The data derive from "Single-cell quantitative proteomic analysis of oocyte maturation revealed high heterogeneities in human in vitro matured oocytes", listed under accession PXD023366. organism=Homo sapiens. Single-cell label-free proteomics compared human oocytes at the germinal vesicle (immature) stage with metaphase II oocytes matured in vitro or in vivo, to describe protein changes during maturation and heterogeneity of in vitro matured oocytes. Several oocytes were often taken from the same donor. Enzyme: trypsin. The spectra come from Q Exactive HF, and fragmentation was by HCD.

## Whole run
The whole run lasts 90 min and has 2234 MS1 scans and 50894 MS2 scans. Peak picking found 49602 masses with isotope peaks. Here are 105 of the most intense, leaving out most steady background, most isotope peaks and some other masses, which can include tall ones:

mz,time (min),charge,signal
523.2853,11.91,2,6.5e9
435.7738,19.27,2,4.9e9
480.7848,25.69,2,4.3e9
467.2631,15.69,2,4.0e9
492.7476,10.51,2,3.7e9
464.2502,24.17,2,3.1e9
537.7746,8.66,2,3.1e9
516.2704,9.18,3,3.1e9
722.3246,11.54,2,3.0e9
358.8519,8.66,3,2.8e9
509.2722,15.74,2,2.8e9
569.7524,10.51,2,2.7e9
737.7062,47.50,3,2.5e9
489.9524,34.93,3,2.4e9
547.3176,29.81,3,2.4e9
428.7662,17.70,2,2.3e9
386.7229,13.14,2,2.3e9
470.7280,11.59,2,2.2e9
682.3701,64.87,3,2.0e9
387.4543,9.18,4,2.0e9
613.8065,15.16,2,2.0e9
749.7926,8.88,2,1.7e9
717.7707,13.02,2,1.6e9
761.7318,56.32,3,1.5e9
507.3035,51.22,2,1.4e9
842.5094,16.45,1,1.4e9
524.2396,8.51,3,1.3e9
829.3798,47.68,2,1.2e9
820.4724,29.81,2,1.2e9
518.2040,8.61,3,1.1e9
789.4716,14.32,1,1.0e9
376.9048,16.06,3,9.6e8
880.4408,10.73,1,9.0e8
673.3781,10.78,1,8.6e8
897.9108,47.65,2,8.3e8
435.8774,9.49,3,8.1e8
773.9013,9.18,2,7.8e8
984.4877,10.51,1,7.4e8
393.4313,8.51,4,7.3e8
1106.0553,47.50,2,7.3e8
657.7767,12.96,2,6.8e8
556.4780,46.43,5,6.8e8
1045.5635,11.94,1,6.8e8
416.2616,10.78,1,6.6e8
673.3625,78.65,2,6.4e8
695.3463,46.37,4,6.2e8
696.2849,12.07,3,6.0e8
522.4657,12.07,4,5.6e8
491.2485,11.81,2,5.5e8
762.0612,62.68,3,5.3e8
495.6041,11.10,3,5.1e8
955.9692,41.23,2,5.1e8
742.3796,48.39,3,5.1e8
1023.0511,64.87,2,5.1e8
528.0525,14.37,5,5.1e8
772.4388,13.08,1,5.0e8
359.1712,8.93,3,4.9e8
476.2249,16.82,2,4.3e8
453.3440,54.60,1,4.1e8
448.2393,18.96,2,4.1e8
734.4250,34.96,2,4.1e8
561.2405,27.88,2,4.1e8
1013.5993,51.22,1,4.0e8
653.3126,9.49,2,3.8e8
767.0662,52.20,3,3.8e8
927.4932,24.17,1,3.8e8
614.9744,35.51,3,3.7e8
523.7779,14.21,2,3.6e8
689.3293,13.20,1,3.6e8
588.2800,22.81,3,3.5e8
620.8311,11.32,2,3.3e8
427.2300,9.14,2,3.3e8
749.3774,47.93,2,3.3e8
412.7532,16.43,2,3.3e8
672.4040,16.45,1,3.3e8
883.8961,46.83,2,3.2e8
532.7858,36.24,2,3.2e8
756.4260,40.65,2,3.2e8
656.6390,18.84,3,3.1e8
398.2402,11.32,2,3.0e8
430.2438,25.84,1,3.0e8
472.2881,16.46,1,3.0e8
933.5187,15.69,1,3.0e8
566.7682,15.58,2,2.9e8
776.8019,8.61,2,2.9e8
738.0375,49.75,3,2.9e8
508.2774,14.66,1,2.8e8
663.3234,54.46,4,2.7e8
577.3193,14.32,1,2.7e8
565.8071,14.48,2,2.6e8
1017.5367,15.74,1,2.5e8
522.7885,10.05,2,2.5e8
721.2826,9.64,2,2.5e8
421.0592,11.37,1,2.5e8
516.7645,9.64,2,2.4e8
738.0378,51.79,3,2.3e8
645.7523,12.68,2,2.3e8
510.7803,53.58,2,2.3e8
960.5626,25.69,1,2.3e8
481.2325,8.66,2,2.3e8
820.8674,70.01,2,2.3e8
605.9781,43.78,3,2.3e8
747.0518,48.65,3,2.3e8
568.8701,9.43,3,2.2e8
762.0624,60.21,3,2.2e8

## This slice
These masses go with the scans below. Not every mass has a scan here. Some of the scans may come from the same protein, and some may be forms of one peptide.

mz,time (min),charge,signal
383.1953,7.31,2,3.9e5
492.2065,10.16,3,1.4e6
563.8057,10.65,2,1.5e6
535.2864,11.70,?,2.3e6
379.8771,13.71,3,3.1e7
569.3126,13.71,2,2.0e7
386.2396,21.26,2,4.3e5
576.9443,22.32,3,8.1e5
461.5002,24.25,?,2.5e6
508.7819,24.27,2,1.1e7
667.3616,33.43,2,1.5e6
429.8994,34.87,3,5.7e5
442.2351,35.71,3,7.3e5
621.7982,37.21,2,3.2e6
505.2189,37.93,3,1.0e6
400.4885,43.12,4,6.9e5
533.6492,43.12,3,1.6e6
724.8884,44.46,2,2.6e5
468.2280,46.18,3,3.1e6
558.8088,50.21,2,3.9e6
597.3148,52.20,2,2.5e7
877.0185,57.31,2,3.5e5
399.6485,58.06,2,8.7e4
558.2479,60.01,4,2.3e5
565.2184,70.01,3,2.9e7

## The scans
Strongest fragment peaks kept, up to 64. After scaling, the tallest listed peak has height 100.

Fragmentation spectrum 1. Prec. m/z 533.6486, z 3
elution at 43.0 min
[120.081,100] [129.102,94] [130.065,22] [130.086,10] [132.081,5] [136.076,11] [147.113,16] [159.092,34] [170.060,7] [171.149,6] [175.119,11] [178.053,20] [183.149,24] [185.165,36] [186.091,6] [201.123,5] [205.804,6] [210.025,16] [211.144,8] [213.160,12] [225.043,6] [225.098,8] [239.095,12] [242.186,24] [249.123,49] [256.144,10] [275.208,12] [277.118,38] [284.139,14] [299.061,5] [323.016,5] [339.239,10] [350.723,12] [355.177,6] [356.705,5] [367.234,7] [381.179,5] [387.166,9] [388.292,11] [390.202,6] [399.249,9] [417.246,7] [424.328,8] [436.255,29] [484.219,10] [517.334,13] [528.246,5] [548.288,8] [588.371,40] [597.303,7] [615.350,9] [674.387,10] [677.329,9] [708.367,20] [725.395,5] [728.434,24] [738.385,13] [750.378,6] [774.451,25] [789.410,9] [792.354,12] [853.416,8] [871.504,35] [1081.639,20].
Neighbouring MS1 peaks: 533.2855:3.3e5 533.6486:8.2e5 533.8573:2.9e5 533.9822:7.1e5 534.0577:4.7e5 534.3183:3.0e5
Ion assignments:
m/z 147.11: y1
m/z 275.21: y2
m/z 388.29: y3
m/z 517.33: y4
m/z 588.37: y5
m/z 774.45: y6
m/z 871.50: y7
m/z 436.26: y7^2+
m/z 1081.64: y9
m/z 277.12: b2
m/z 390.20: b3
m/z 615.35: b5
m/z 728.43: b6
m/z 129.10: y1-H2O
m/z 130.09: y1-NH3
m/z 249.12: a2
m/z 183.15: int(PI-CO)
m/z 211.14: int(PI)
m/z 242.19: int(LK)
m/z 256.14: int(PW-CO)
m/z 284.14: int(PW)
m/z 339.24: int(LKP)
m/z 355.18: int(PWA)
m/z 387.17: int(WAE)
m/z 484.22: int(PWAE)
m/z 597.30: int(PWAEL)
m/z 725.40: int(PWAELK)
m/z 120.08: immonium F
m/z 159.09: immonium W
Peptide call: FELKPIPWAELKK
Confidence: secure, 99%
Source protein: NACHT, LRR and PYD domains-containing protein 9 (NLRP9, Q7RTR0)
Probably mixed in: ERPPLDVDEMLER/3 at m/z 533.60, with y1 175.12, y3 417.25, y4 548.29, y5 677.33, b6 708.37, y6 792.35

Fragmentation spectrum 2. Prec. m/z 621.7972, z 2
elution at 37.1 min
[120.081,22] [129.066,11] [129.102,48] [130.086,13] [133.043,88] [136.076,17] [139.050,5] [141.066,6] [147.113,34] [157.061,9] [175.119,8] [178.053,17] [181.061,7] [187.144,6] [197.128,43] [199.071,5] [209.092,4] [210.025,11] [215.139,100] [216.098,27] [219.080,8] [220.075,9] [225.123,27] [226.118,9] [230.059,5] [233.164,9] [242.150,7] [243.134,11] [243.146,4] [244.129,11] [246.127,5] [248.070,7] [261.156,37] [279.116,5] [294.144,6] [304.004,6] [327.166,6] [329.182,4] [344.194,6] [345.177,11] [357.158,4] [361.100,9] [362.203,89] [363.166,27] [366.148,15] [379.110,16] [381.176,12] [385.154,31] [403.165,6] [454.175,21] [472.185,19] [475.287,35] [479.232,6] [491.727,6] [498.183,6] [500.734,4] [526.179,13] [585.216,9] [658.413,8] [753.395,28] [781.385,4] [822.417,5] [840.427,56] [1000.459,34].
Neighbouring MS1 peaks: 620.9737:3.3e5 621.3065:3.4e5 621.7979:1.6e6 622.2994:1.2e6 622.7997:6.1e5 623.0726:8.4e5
Ion assignments:
m/z 147.11: y1
m/z 261.16: y2
m/z 362.20: y3
m/z 475.29: y4
m/z 753.40: y6
m/z 840.43: y7
m/z 1000.46: y8
m/z 500.73: y8^2+
m/z 243.13: b2
m/z 403.17: b3
m/z 129.10: y1-H2O
m/z 130.09: y1-NH3
m/z 243.15: y2-H2O
m/z 244.13: y2-NH3
m/z 344.19: y3-H2O
m/z 345.18: y3-NH3
m/z 822.42: y7-H2O
m/z 491.73: y8-H2O^2+
m/z 225.12: b2-H2O
m/z 385.15: b3-H2O
m/z 472.19: b4-H2O
m/z 215.14: a2
m/z 216.10: int(TN)
m/z 219.08: int(SM)
m/z 220.08: int(C(cam)S-CO)
m/z 230.06: int(C(cam)S-H2O)
m/z 248.07: int(C(cam)S)
m/z 279.12: int(MF)
m/z 329.18: int(ITN)
m/z 361.10: int(C(cam)SM-H2O)
m/z 366.15: int(SMF)
m/z 379.11: int(C(cam)SM)
m/z 479.23: int(SMFI)
m/z 526.18: int(C(cam)SMF)
m/z 120.08: immonium F
m/z 133.04: immonium C(cam)
Peptide call: ELC(cam)SMFITNK
Confidence: secure, 99%
Source protein: NACHT, LRR and PYD domains-containing protein 9 (NLRP9, Q7RTR0)

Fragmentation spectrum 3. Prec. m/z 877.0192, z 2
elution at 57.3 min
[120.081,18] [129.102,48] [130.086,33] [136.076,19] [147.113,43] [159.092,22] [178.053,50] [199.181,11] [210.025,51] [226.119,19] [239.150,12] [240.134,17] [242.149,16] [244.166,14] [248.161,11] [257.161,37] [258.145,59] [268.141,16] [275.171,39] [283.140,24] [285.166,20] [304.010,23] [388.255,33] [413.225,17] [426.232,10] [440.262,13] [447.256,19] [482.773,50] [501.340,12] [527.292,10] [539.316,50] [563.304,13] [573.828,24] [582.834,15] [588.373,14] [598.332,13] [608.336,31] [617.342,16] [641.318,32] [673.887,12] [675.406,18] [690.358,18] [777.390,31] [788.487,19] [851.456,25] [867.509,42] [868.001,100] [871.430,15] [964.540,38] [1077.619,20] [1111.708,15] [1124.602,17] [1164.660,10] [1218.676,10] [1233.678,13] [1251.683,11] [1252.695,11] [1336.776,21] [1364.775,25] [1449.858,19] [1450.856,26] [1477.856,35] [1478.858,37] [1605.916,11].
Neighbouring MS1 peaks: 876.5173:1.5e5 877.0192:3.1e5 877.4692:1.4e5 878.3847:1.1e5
Ion assignments:
m/z 147.11: y1
m/z 275.17: y2
m/z 388.26: y3
m/z 501.34: y4
m/z 588.37: y5
m/z 675.41: y6
m/z 788.49: y7
m/z 1111.71: y10
m/z 285.17: b2
m/z 413.23: b3
m/z 641.32: b5
m/z 851.46: b7
m/z 426.23: b7^2+
m/z 964.54: b8
m/z 482.77: b8^2+
m/z 1077.62: b9
m/z 539.32: b9^2+
m/z 1164.66: b10
m/z 582.83: b10^2+
m/z 1251.68: b11
m/z 1364.78: b12
m/z 1477.86: b13
m/z 1605.92: b14
m/z 129.10: y1-H2O
m/z 130.09: y1-NH3
m/z 257.16: y2-H2O
m/z 258.15: y2-NH3
m/z 1449.86: y13-H2O
m/z 268.14: b2-NH3
m/z 573.83: b10-H2O^2+
m/z 1233.68: b11-H2O
m/z 617.34: b11-H2O^2+
m/z 673.89: b12-H2O^2+
m/z 1336.78: a12
m/z 867.51: precursor-H2O^2+
m/z 868.00: precursor-NH3^2+
m/z 226.12: int(QP)
m/z 242.15: int(LQ)
m/z 1252.70: b11 iso1
m/z 1450.86: y13-H2O iso1
m/z 1478.86: b13 iso1
Peptide call: QRQPMPIILSSLLQK picked at isotope +1
Confidence: secure, 99%
Source protein: NACHT, LRR and PYD domains-containing protein 9 (NLRP9, Q7RTR0)

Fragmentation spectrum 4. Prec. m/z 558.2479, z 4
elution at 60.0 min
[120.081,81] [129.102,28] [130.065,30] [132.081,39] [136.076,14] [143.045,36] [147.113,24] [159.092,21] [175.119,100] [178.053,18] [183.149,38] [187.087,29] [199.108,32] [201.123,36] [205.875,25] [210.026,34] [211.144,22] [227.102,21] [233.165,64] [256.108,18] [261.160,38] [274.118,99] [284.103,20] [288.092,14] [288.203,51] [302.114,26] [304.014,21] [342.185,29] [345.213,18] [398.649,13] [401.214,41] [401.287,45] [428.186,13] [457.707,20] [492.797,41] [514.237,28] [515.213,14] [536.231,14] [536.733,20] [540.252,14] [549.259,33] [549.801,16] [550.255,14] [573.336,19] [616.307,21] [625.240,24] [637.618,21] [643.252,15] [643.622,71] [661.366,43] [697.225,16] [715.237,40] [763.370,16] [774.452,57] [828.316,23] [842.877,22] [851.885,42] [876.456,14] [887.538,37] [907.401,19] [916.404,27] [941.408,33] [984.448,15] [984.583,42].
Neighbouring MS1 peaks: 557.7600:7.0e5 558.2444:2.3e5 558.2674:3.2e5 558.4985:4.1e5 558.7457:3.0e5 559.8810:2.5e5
Ion assignments:
m/z 175.12: y1
m/z 401.21: y3
m/z 616.31: y5
m/z 763.37: y6
m/z 876.46: y7
m/z 851.89: y14^2+
m/z 916.40: y15^2+
m/z 643.62: y16^3+
m/z 302.11: b2
m/z 842.88: y14-H2O^2+
m/z 907.40: y15-H2O^2+
m/z 284.10: b2-H2O
m/z 941.41: b8-H2O
m/z 274.12: a2
m/z 120.08: immonium F
m/z 159.09: immonium W
Peptide call: DWPESSEKIEDIFSQPER and a calcium ion in place of two protons (+37.947 Da), position not fixed by the fragments
Confidence: probable, 90%
Source protein: NACHT, LRR and PYD domains-containing protein 9 (NLRP9, Q7RTR0)

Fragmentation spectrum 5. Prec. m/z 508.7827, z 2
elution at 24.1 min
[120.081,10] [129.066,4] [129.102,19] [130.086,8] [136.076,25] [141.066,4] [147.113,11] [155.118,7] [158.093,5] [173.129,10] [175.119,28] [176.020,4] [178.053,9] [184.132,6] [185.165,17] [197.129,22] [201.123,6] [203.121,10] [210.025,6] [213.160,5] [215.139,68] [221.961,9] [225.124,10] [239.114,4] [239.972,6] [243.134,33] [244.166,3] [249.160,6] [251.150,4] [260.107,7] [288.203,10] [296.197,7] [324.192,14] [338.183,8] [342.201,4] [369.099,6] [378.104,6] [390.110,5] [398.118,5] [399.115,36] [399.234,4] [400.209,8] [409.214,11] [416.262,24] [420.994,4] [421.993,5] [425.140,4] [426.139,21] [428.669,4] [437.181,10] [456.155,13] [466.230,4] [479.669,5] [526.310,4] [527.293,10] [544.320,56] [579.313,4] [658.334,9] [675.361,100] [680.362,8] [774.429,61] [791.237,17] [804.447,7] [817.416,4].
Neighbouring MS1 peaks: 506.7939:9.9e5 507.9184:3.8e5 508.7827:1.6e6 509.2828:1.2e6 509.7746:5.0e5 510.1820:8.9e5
Ion assignments:
m/z 175.12: y1
m/z 288.20: y2
m/z 416.26: y3
m/z 544.32: y4
m/z 675.36: y5
m/z 338.18: y5^2+
m/z 774.43: y6
m/z 243.13: b2
m/z 342.20: b3
m/z 158.09: y1-NH3
m/z 399.23: y3-NH3
m/z 526.31: y4-H2O
m/z 527.29: y4-NH3
m/z 658.33: y5-NH3
m/z 225.12: b2-H2O
m/z 324.19: b3-H2O
m/z 215.14: a2
m/z 185.17: int(LV-CO)
m/z 213.16: int(LV)
m/z 260.11: int(MQ)
Peptide call: ELVMQQLR
Confidence: secure, 99%
Source protein: Cyclin-I2 (CCNI2, Q6ZMN8)
Probably mixed in: SLHTLFGDK/2 at m/z 509.27, with y1 147.11, b2 201.12, y4 466.23, y5 579.31, y6 680.36, y7 817.42

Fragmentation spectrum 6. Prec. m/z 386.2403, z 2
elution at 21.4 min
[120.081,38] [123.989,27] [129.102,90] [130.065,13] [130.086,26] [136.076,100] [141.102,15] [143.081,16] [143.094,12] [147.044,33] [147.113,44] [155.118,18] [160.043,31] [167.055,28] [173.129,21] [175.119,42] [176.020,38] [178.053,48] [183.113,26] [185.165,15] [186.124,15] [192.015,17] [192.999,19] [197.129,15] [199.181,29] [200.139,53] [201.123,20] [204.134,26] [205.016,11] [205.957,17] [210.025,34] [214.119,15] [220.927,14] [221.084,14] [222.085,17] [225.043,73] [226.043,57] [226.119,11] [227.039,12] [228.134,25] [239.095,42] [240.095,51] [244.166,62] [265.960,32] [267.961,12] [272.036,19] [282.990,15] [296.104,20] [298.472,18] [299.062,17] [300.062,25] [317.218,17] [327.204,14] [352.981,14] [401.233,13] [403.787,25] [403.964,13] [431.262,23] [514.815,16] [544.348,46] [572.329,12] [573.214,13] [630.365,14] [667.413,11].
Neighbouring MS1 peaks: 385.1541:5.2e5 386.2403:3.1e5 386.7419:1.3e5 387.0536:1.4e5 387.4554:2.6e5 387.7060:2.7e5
Ion assignments:
m/z 147.11: y1
m/z 204.13: y2
m/z 317.22: y3
m/z 431.26: y4
m/z 544.35: y5
m/z 228.13: b2
m/z 129.10: y1-H2O
m/z 130.09: y1-NH3
m/z 186.12: y2-H2O
m/z 200.14: a2
Peptide call: NLINLGK
Confidence: secure, 99%
Source protein: BAR/IMD domain-containing adapter protein 2-like 1 (BAIAP2L1, Q9UHR4)

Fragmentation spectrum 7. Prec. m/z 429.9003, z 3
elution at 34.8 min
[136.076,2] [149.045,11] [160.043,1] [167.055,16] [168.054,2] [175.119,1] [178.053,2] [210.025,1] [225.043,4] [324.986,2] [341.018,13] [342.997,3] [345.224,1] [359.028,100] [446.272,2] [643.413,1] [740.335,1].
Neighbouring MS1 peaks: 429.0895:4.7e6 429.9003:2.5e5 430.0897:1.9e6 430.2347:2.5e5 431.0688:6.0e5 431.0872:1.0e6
Ion assignments:
m/z 175.12: y1
m/z 345.22: y3
m/z 446.27: y4
m/z 136.08: immonium Y
Peptide call: LEHWYITGLR
Confidence: probable, 90%
Source protein: Intermembrane lipid transfer protein VPS13C (VPS13C, Q709C8)

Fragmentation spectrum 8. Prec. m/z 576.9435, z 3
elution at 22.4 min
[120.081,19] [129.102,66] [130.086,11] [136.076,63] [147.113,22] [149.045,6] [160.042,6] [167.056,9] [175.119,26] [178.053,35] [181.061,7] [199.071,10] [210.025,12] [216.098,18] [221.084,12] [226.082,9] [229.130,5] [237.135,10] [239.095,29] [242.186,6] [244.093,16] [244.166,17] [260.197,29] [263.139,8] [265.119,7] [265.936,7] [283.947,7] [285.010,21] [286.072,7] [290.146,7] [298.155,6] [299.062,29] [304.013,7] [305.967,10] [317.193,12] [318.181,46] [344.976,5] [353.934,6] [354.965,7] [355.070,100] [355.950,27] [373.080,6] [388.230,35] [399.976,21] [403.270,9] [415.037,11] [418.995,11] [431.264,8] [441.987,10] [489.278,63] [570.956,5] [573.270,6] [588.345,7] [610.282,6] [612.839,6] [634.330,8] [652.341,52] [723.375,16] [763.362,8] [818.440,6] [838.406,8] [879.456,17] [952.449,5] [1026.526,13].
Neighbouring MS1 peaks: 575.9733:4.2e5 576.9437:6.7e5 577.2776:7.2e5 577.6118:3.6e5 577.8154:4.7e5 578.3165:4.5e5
Ion assignments:
m/z 175.12: y1
m/z 317.19: y3
m/z 388.23: y4
m/z 489.28: y5
m/z 652.34: y6
m/z 723.38: y7
m/z 838.41: y8
m/z 952.45: y9
m/z 244.09: b2
m/z 229.13: y2-NH3
m/z 634.33: y6-H2O
m/z 226.08: b2-H2O
m/z 216.10: a2
m/z 136.08: immonium Y
Peptide call: NEYKELNDAYTAAAR
Confidence: secure, 99%
Source protein: NACHT, LRR and PYD domains-containing protein 9 (NLRP9, Q7RTR0)

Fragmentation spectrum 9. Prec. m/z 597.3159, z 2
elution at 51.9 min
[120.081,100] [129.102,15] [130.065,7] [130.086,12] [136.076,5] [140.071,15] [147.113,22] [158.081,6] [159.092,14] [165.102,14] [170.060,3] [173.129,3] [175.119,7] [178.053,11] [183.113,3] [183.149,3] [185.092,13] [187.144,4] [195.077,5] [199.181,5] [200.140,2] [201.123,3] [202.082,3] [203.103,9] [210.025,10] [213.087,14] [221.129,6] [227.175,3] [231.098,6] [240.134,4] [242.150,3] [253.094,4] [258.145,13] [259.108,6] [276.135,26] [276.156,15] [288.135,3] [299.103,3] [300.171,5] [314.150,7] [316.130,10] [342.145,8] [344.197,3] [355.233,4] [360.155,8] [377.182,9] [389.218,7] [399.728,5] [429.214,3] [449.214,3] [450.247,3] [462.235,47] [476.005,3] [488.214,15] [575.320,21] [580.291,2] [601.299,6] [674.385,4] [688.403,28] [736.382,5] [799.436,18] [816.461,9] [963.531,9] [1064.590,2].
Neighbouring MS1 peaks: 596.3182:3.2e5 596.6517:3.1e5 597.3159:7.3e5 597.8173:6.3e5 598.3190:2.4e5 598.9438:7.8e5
Ion assignments:
m/z 147.11: y1
m/z 276.16: y2
m/z 462.24: y3
m/z 575.32: y4
m/z 688.40: y5
m/z 816.46: y6
m/z 963.53: y7
m/z 231.10: b2
m/z 129.10: y1-H2O
m/z 130.09: y1-NH3
m/z 258.15: y2-H2O
m/z 799.44: y6-NH3
m/z 399.73: y6-H2O^2+
m/z 213.09: b2-H2O
m/z 360.16: b3-H2O
m/z 488.21: b4-H2O
m/z 601.30: b5-H2O
m/z 203.10: a2
m/z 199.18: int(LI-CO)
m/z 227.18: int(LI)
m/z 242.15: int(QL)
m/z 276.14: int(FQ)
m/z 288.14: int(WE-CO)
m/z 300.17: int(IW)
m/z 316.13: int(WE)
m/z 355.23: int(QLI)
m/z 377.18: int(TFQ)
m/z 389.22: int(FQL)
m/z 429.21: int(IWE)
m/z 120.08: immonium F
m/z 159.09: immonium W
Peptide call: ETFQLIWEK
Confidence: secure, 99%
Source protein: NACHT, LRR and PYD domains-containing protein 9 (NLRP9, Q7RTR0)

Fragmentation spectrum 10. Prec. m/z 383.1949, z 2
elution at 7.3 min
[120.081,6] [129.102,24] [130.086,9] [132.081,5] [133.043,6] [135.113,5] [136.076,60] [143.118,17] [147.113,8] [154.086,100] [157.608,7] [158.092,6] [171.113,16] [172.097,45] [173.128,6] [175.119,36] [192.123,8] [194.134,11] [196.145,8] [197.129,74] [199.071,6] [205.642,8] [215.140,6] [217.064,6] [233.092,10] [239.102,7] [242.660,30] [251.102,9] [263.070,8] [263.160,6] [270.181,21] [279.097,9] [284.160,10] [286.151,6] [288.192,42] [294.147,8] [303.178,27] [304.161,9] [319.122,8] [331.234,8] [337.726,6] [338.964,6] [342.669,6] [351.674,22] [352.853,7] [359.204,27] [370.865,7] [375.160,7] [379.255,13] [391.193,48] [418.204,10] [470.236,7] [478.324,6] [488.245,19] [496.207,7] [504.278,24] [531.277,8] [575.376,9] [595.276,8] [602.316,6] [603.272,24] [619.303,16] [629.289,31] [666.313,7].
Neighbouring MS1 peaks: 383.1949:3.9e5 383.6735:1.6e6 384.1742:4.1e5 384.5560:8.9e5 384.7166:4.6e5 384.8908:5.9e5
Ion assignments:
m/z 147.11: y1
m/z 294.15: y2
m/z 496.21: y4
m/z 595.28: y5
m/z 666.31: y6
m/z 171.11: b2
m/z 270.18: b3
m/z 129.10: y1-H2O
m/z 130.09: y1-NH3
m/z 531.28: y5-CH4SO
m/z 602.32: y6-CH4SO
m/z 143.12: a2
Peptide call: VAVSDM(ox)K
Confidence: probable, 90%
Source protein: Cytoplasmic aconitate hydratase (ACO1, P21399)

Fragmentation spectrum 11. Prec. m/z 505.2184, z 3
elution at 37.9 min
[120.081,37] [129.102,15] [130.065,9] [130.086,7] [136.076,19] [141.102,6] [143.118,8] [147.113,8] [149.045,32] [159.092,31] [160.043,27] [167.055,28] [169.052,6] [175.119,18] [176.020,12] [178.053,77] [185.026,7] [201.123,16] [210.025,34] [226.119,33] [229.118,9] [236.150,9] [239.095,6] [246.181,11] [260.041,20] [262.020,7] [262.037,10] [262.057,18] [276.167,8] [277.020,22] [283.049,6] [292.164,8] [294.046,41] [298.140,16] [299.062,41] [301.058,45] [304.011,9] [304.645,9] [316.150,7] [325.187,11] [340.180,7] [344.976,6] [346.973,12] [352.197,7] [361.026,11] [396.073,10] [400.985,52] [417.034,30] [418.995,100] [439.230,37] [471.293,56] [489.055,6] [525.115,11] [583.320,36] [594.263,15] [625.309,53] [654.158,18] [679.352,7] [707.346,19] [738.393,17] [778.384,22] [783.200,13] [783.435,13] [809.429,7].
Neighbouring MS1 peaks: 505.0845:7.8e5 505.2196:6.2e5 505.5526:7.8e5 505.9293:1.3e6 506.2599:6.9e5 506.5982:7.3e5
Ion assignments:
m/z 147.11: y1
m/z 246.18: y2
m/z 471.29: y4
m/z 236.15: y4^2+
m/z 396.07: b3
m/z 525.12: b4
m/z 654.16: b5
m/z 783.20: b6
m/z 129.10: y1-H2O
m/z 130.09: y1-NH3
m/z 120.08: immonium F
Peptide call: VNEEEEFIPQVK with an iron(III) ion in place of three protons (+52.911 Da); the site is not settled
Confidence: uncertain, 40%
Source protein: Cyclin-I2 (CCNI2, Q6ZMN8), if the peptide is right

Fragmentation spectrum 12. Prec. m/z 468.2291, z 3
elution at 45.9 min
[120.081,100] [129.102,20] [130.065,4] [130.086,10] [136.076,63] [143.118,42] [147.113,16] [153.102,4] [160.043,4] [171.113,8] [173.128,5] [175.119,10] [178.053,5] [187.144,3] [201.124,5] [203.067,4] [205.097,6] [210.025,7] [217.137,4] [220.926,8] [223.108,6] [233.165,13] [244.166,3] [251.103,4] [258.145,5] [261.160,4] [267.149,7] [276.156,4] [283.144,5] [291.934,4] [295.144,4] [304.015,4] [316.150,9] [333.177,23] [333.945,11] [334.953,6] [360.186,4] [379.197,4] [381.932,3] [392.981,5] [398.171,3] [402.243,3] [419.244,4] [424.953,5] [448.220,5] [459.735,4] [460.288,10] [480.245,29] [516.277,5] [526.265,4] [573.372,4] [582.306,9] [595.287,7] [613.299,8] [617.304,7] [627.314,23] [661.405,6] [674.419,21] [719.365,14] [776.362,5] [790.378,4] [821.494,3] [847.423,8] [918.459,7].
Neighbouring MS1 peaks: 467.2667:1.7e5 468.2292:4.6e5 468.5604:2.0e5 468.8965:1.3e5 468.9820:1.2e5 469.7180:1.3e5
Ion assignments:
m/z 147.11: y1
m/z 276.16: y2
m/z 333.18: y3
m/z 480.25: y4
m/z 627.31: y5
m/z 790.38: y6
m/z 379.20: b3
m/z 526.27: b4
m/z 613.30: b5
m/z 776.36: b6
m/z 129.10: y1-H2O
m/z 130.09: y1-NH3
m/z 258.15: y2-H2O
m/z 316.15: y3-NH3
m/z 595.29: b5-H2O
m/z 205.10: int(FG)
m/z 223.11: int(SY-CO)
m/z 251.10: int(SY)
m/z 267.15: int(FF-CO)
m/z 295.14: int(FF)
m/z 398.17: int(SYF)
m/z 120.08: immonium F
m/z 136.08: immonium Y
Peptide call: KSYFSYFFGEK
Confidence: secure, 99%
Source protein: NACHT, LRR and PYD domains-containing protein 9 (NLRP9, Q7RTR0)
Probably mixed in: GISDLAQHYLMR/3 at m/z 468.58, with b2 171.11, y1 175.12, y3 419.24, y4 582.31, y5 719.37, y6 847.42, y7 918.46

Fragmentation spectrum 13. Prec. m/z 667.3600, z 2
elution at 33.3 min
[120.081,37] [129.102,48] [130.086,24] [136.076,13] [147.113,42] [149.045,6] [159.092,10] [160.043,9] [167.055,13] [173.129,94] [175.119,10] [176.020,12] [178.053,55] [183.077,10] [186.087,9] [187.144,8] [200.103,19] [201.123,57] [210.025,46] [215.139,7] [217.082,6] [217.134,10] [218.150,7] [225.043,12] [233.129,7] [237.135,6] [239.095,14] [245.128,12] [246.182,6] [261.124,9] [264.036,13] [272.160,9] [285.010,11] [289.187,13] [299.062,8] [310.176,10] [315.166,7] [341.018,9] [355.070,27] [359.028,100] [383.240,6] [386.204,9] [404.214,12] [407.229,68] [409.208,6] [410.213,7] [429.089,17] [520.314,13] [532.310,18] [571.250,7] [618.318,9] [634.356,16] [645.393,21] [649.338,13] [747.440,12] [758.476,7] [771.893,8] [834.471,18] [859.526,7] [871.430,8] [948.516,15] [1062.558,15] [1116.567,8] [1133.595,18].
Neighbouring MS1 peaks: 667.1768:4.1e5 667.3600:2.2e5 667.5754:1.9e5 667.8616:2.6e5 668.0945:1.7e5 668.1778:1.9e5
Ion assignments:
m/z 147.11: y1
m/z 310.18: y2
m/z 407.23: y3
m/z 520.31: y4
m/z 634.36: y5
m/z 747.44: y6
m/z 834.47: y7
m/z 948.52: y8
m/z 1062.56: y9
m/z 1133.60: y10
m/z 201.12: b2
m/z 272.16: b3
m/z 386.20: b4
m/z 129.10: y1-H2O
m/z 130.09: y1-NH3
m/z 1116.57: y10-NH3
m/z 173.13: a2
m/z 315.17: int(NSI)
m/z 136.08: immonium Y
Peptide call: SLANNSINLPYK
Confidence: secure, 99%
Source protein: Myocilin opposite strand protein (MYOCOS, A0A1B0GUC4)

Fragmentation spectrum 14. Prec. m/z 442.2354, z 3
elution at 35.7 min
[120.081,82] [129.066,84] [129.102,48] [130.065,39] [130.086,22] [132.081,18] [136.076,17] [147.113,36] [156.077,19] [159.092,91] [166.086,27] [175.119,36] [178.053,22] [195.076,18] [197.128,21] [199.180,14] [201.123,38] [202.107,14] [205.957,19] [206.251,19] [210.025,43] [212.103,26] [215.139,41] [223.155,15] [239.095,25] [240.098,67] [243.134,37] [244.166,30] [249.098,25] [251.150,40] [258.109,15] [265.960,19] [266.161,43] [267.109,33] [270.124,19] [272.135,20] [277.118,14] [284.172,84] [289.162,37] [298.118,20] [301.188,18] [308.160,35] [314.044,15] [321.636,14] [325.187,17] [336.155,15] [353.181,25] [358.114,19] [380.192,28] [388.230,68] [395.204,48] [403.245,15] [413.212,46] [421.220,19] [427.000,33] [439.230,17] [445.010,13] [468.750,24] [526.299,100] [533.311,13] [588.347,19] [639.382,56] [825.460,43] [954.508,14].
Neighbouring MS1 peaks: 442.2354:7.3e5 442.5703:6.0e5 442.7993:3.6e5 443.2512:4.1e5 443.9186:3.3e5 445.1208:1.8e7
Ion assignments:
m/z 147.11: y1
m/z 284.17: y2
m/z 413.21: y3
m/z 526.30: y4
m/z 639.38: y5
m/z 825.46: y6
m/z 954.51: y7
m/z 258.11: b2
m/z 129.10: y1-H2O
m/z 130.09: y1-NH3
m/z 266.16: y2-H2O
m/z 395.20: y3-H2O
m/z 468.75: y7-H2O^2+
m/z 240.10: b2-H2O
m/z 353.18: b3-H2O
m/z 380.19: int(IEH)
m/z 159.09: immonium W
Peptide call: EQIEWLIEHK
Confidence: secure, 99%
Source protein: Cullin-5 (CUL5, Q93034)

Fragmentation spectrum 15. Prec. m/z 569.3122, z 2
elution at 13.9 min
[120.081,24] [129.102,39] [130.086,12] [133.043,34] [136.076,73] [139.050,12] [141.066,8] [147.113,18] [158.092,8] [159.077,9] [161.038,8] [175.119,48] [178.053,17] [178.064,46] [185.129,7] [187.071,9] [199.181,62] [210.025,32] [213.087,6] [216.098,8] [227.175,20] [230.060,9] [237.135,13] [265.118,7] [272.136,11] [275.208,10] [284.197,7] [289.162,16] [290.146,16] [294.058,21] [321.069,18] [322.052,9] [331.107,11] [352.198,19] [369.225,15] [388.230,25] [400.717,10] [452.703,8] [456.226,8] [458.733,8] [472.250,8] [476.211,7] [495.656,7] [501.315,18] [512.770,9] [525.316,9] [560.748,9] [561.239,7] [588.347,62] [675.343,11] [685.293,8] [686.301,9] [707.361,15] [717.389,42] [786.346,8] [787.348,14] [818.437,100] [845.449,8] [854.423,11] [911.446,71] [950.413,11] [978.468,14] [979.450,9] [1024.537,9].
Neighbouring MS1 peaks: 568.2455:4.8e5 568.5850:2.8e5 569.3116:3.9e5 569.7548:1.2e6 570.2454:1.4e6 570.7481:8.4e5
Ion assignments:
m/z 147.11: y1
m/z 275.21: y2
m/z 707.36: y6
m/z 854.42: y7
m/z 911.45: y8
m/z 456.23: y8^2+
m/z 1024.54: y9
m/z 512.77: y9^2+
m/z 227.18: b2
m/z 284.20: b3
m/z 129.10: y1-H2O
m/z 130.09: y1-NH3
m/z 199.18: a2
m/z 120.08: immonium F
Peptide call: LLGFSESEKK
Confidence: secure, 99%
Source protein: NACHT, LRR and PYD domains-containing protein 9 (NLRP9, Q7RTR0)
Probably mixed in: C(cam)C(cam)TESLVNR/2 at m/z 569.75, with y1 175.12, y2 289.16, b2 321.07, y3 388.23, y4 501.32, y5 588.35, y6 717.39, y7 818.44, y8 978.47

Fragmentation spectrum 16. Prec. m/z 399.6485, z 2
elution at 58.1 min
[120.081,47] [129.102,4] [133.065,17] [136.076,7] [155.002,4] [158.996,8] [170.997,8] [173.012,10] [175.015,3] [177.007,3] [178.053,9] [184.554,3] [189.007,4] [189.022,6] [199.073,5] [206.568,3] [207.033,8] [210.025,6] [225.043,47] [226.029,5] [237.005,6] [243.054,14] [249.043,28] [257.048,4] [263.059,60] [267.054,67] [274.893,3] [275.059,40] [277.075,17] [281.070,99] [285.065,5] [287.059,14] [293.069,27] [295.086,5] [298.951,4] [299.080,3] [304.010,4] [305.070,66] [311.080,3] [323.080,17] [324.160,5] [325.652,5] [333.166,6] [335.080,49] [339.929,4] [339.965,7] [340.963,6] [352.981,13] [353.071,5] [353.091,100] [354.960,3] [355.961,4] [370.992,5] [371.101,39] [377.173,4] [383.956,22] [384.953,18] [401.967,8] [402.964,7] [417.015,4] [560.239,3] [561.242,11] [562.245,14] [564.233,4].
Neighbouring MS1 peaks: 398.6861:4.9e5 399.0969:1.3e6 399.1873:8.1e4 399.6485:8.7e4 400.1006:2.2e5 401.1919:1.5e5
Ion assignments: -
Peptide call: unidentified

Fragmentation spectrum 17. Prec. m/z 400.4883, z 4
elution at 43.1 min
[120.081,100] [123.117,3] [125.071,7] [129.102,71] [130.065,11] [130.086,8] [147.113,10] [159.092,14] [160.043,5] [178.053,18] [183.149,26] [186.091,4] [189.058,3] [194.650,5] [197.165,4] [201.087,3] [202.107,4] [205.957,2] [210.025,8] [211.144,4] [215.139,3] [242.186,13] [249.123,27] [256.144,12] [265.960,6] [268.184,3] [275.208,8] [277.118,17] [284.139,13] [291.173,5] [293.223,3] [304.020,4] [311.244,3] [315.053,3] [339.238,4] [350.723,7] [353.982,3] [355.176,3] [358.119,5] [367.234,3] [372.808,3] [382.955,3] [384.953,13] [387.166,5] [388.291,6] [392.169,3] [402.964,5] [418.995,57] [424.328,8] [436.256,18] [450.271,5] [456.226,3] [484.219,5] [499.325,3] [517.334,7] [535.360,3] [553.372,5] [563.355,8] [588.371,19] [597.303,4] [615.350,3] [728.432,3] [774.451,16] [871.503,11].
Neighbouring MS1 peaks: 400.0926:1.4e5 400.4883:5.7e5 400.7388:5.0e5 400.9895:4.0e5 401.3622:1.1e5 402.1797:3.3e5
The same neutral mass as scan 1, in a different charge state and at about the same time. Recurring here: scan 1's y1, y2, y3, y4, y5, y6, y7 and y7^2+.
Ion assignments:
m/z 147.11: y1
m/z 275.21: y2
m/z 388.29: y3
m/z 194.65: y3^2+
m/z 517.33: y4
m/z 588.37: y5
m/z 774.45: y6
m/z 871.50: y7
m/z 436.26: y7^2+
m/z 291.17: y7^3+
m/z 277.12: b2
m/z 615.35: b5
m/z 728.43: b6
m/z 129.10: y1-H2O
m/z 130.09: y1-NH3
m/z 499.33: y4-H2O
m/z 249.12: a2
m/z 183.15: int(PI-CO)
m/z 201.09: int(AE)
m/z 211.14: int(PI)
m/z 242.19: int(LK)
m/z 256.14: int(PW-CO)
m/z 284.14: int(PW)
m/z 339.24: int(LKP)
m/z 355.18: int(PWA)
m/z 387.17: int(WAE)
m/z 484.22: int(PWAE)
m/z 597.30: int(PWAEL)
m/z 120.08: immonium F
m/z 159.09: immonium W
Peptide call: FELKPIPWAELKK
Confidence: secure, 99%
Source protein: NACHT, LRR and PYD domains-containing protein 9 (NLRP9, Q7RTR0)

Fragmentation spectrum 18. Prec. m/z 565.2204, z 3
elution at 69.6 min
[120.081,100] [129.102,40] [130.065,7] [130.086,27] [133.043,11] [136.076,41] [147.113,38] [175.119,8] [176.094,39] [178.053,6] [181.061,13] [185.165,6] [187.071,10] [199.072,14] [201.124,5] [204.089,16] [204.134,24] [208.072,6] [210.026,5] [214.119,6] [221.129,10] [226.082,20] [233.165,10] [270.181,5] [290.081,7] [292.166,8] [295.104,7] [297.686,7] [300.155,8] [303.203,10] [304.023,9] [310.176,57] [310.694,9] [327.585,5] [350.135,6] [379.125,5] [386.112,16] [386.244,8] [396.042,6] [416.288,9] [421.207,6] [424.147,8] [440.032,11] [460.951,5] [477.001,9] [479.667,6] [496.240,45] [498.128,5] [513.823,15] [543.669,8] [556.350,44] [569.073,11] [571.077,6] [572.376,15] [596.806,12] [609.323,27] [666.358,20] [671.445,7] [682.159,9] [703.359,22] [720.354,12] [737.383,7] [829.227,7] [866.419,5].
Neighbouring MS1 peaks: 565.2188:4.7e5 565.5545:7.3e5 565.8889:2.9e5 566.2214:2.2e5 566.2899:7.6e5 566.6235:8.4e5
Ion assignments: -
Peptide call: no reliable match

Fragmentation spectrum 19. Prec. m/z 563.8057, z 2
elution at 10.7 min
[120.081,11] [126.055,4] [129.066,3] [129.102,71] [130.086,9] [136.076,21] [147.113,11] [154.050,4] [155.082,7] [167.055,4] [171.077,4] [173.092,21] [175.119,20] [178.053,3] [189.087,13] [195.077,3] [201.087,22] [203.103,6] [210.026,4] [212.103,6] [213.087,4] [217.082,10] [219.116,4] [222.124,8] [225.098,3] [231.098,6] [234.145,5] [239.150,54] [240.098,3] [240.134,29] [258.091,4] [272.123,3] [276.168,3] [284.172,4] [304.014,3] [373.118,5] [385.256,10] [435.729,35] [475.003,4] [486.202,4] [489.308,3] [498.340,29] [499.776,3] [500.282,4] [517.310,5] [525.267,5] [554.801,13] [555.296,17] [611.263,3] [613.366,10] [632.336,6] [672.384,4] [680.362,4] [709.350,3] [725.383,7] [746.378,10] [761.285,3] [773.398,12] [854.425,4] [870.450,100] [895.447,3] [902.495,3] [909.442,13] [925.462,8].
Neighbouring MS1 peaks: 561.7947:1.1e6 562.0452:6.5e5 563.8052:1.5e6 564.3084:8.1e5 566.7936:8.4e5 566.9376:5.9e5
Ion assignments:
m/z 175.12: y1
m/z 385.26: y3
m/z 498.34: y4
m/z 613.37: y5
m/z 773.40: y6
m/z 870.45: y7
m/z 435.73: y7^2+
m/z 499.78: y8^2+
m/z 239.15: b2-H2O
m/z 240.13: b2-NH3
m/z 611.26: b5-H2O
m/z 554.80: precursor-H2O^2+
m/z 555.30: precursor-NH3^2+
m/z 258.09: int(PC(cam))
m/z 373.12: int(PC(cam)D)
m/z 486.20: int(PC(cam)DL)
Peptide call: QKPC(cam)DLPLR
Confidence: secure, 99%
Source protein: Insulin-like growth factor 2 mRNA-binding protein 3 (IGF2BP3, O00425)

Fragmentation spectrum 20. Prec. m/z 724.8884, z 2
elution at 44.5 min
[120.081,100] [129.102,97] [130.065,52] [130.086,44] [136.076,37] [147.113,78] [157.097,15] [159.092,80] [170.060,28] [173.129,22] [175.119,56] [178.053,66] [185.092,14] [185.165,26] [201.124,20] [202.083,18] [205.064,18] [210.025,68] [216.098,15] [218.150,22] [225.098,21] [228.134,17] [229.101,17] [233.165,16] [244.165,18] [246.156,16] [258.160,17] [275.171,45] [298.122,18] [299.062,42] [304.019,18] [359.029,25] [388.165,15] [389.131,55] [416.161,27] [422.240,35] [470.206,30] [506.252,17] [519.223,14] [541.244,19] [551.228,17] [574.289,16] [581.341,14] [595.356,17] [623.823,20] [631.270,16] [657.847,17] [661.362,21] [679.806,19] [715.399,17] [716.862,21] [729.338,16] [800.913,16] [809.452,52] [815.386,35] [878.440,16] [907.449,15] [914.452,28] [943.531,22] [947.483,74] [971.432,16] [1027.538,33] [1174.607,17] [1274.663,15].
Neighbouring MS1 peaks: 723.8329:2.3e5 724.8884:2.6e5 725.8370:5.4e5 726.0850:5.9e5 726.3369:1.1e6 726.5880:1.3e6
Ion assignments:
m/z 147.11: y1
m/z 218.15: y2
m/z 275.17: y3
m/z 422.24: y4
m/z 943.53: y9
m/z 506.25: b3
m/z 815.39: b6
m/z 914.45: b7
m/z 1027.54: b8
m/z 1174.61: b9
m/z 129.10: y1-H2O
m/z 130.09: y1-NH3
m/z 201.12: y2-NH3
m/z 120.08: immonium F
m/z 136.08: immonium Y
m/z 159.09: immonium W
Peptide call: WYRPPDVLFGAK
Confidence: secure, 99%
Source protein: Cyclin-dependent kinase 5 (CDK5, Q00535)

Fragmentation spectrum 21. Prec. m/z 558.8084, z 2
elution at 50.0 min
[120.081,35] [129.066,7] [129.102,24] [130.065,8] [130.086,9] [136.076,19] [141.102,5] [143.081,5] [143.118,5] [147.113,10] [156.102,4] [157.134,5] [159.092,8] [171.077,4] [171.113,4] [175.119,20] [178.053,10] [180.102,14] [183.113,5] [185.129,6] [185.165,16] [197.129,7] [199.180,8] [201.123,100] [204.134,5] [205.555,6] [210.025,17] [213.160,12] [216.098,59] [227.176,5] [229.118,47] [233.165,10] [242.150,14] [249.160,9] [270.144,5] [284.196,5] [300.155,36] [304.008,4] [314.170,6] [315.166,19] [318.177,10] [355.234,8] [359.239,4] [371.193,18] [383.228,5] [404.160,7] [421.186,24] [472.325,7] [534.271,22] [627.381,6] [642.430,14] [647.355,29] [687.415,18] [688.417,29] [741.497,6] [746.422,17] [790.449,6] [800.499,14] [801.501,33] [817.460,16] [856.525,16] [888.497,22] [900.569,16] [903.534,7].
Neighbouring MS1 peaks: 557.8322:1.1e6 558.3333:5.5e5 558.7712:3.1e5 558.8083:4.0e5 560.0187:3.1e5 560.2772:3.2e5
Ion assignments:
m/z 147.11: y1
m/z 204.13: y2
m/z 318.18: y3
m/z 421.19: y4
m/z 534.27: y5
m/z 647.36: y6
m/z 746.42: y7
m/z 817.46: y8
m/z 888.50: y9
m/z 229.12: b2
m/z 300.16: b3
m/z 371.19: b4
m/z 129.10: y1-H2O
m/z 130.09: y1-NH3
m/z 404.16: y4-NH3
m/z 201.12: a2
m/z 242.15: int(AAV)
m/z 284.20: int(AVL)
m/z 355.23: int(IAAV)
Peptide call: DIAAVLICNGK
Confidence: secure, 99%
Source protein: NACHT, LRR and PYD domains-containing protein 9 (NLRP9, Q7RTR0)

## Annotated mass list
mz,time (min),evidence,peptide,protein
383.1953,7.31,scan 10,VAVSDM(ox)K,ACO1
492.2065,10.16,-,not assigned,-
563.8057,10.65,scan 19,QKPC(cam)DLPLR,IGF2BP3
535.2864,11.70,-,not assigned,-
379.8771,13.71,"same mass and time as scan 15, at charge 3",LLGFSESEKK,NLRP9
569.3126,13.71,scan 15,LLGFSESEKK,NLRP9
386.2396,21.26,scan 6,NLINLGK,BAIAP2L1
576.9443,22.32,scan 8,NEYKELNDAYTAAAR,NLRP9
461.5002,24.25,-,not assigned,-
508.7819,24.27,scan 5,ELVMQQLR,CCNI2
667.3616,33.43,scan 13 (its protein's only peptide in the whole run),SLANNSINLPYK,MYOCOS (rests on one peptide)
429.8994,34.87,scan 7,LEHWYITGLR,VPS13C
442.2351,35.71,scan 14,EQIEWLIEHK,CUL5
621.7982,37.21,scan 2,ELC(cam)SMFITNK,NLRP9
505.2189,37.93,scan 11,"VNEEEEFIPQVK, carrying an iron(III) ion in place of three protons (+52.911 Da) at an undetermined site (only a guess)","CCNI2, if the peptide is right"
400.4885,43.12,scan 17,FELKPIPWAELKK,NLRP9
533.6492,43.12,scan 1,FELKPIPWAELKK,NLRP9
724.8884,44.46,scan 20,WYRPPDVLFGAK,CDK5
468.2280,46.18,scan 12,KSYFSYFFGEK,NLRP9
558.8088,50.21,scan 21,DIAAVLICNGK,NLRP9
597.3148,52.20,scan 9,ETFQLIWEK,NLRP9
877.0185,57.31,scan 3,QRQPMPIILSSLLQK picked at isotope +1,NLRP9
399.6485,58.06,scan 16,not assigned,-
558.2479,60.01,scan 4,"DWPESSEKIEDIFSQPER and a calcium ion in place of two protons (+37.947 Da), position not fixed by the fragments",NLRP9
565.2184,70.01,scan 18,not assigned,-

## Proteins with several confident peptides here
- Scans 1, 2, 3, 4, 8, 9, 12, 15, 17 and 21: 9 peptides of NACHT, LRR and PYD domains-containing protein 9 (NLRP9, Q7RTR0). These scans cover residues 37-49, 105-113, 130-144, 205-222, 249-263, 295-314, 621-630 and 847-857 of its 991 residues.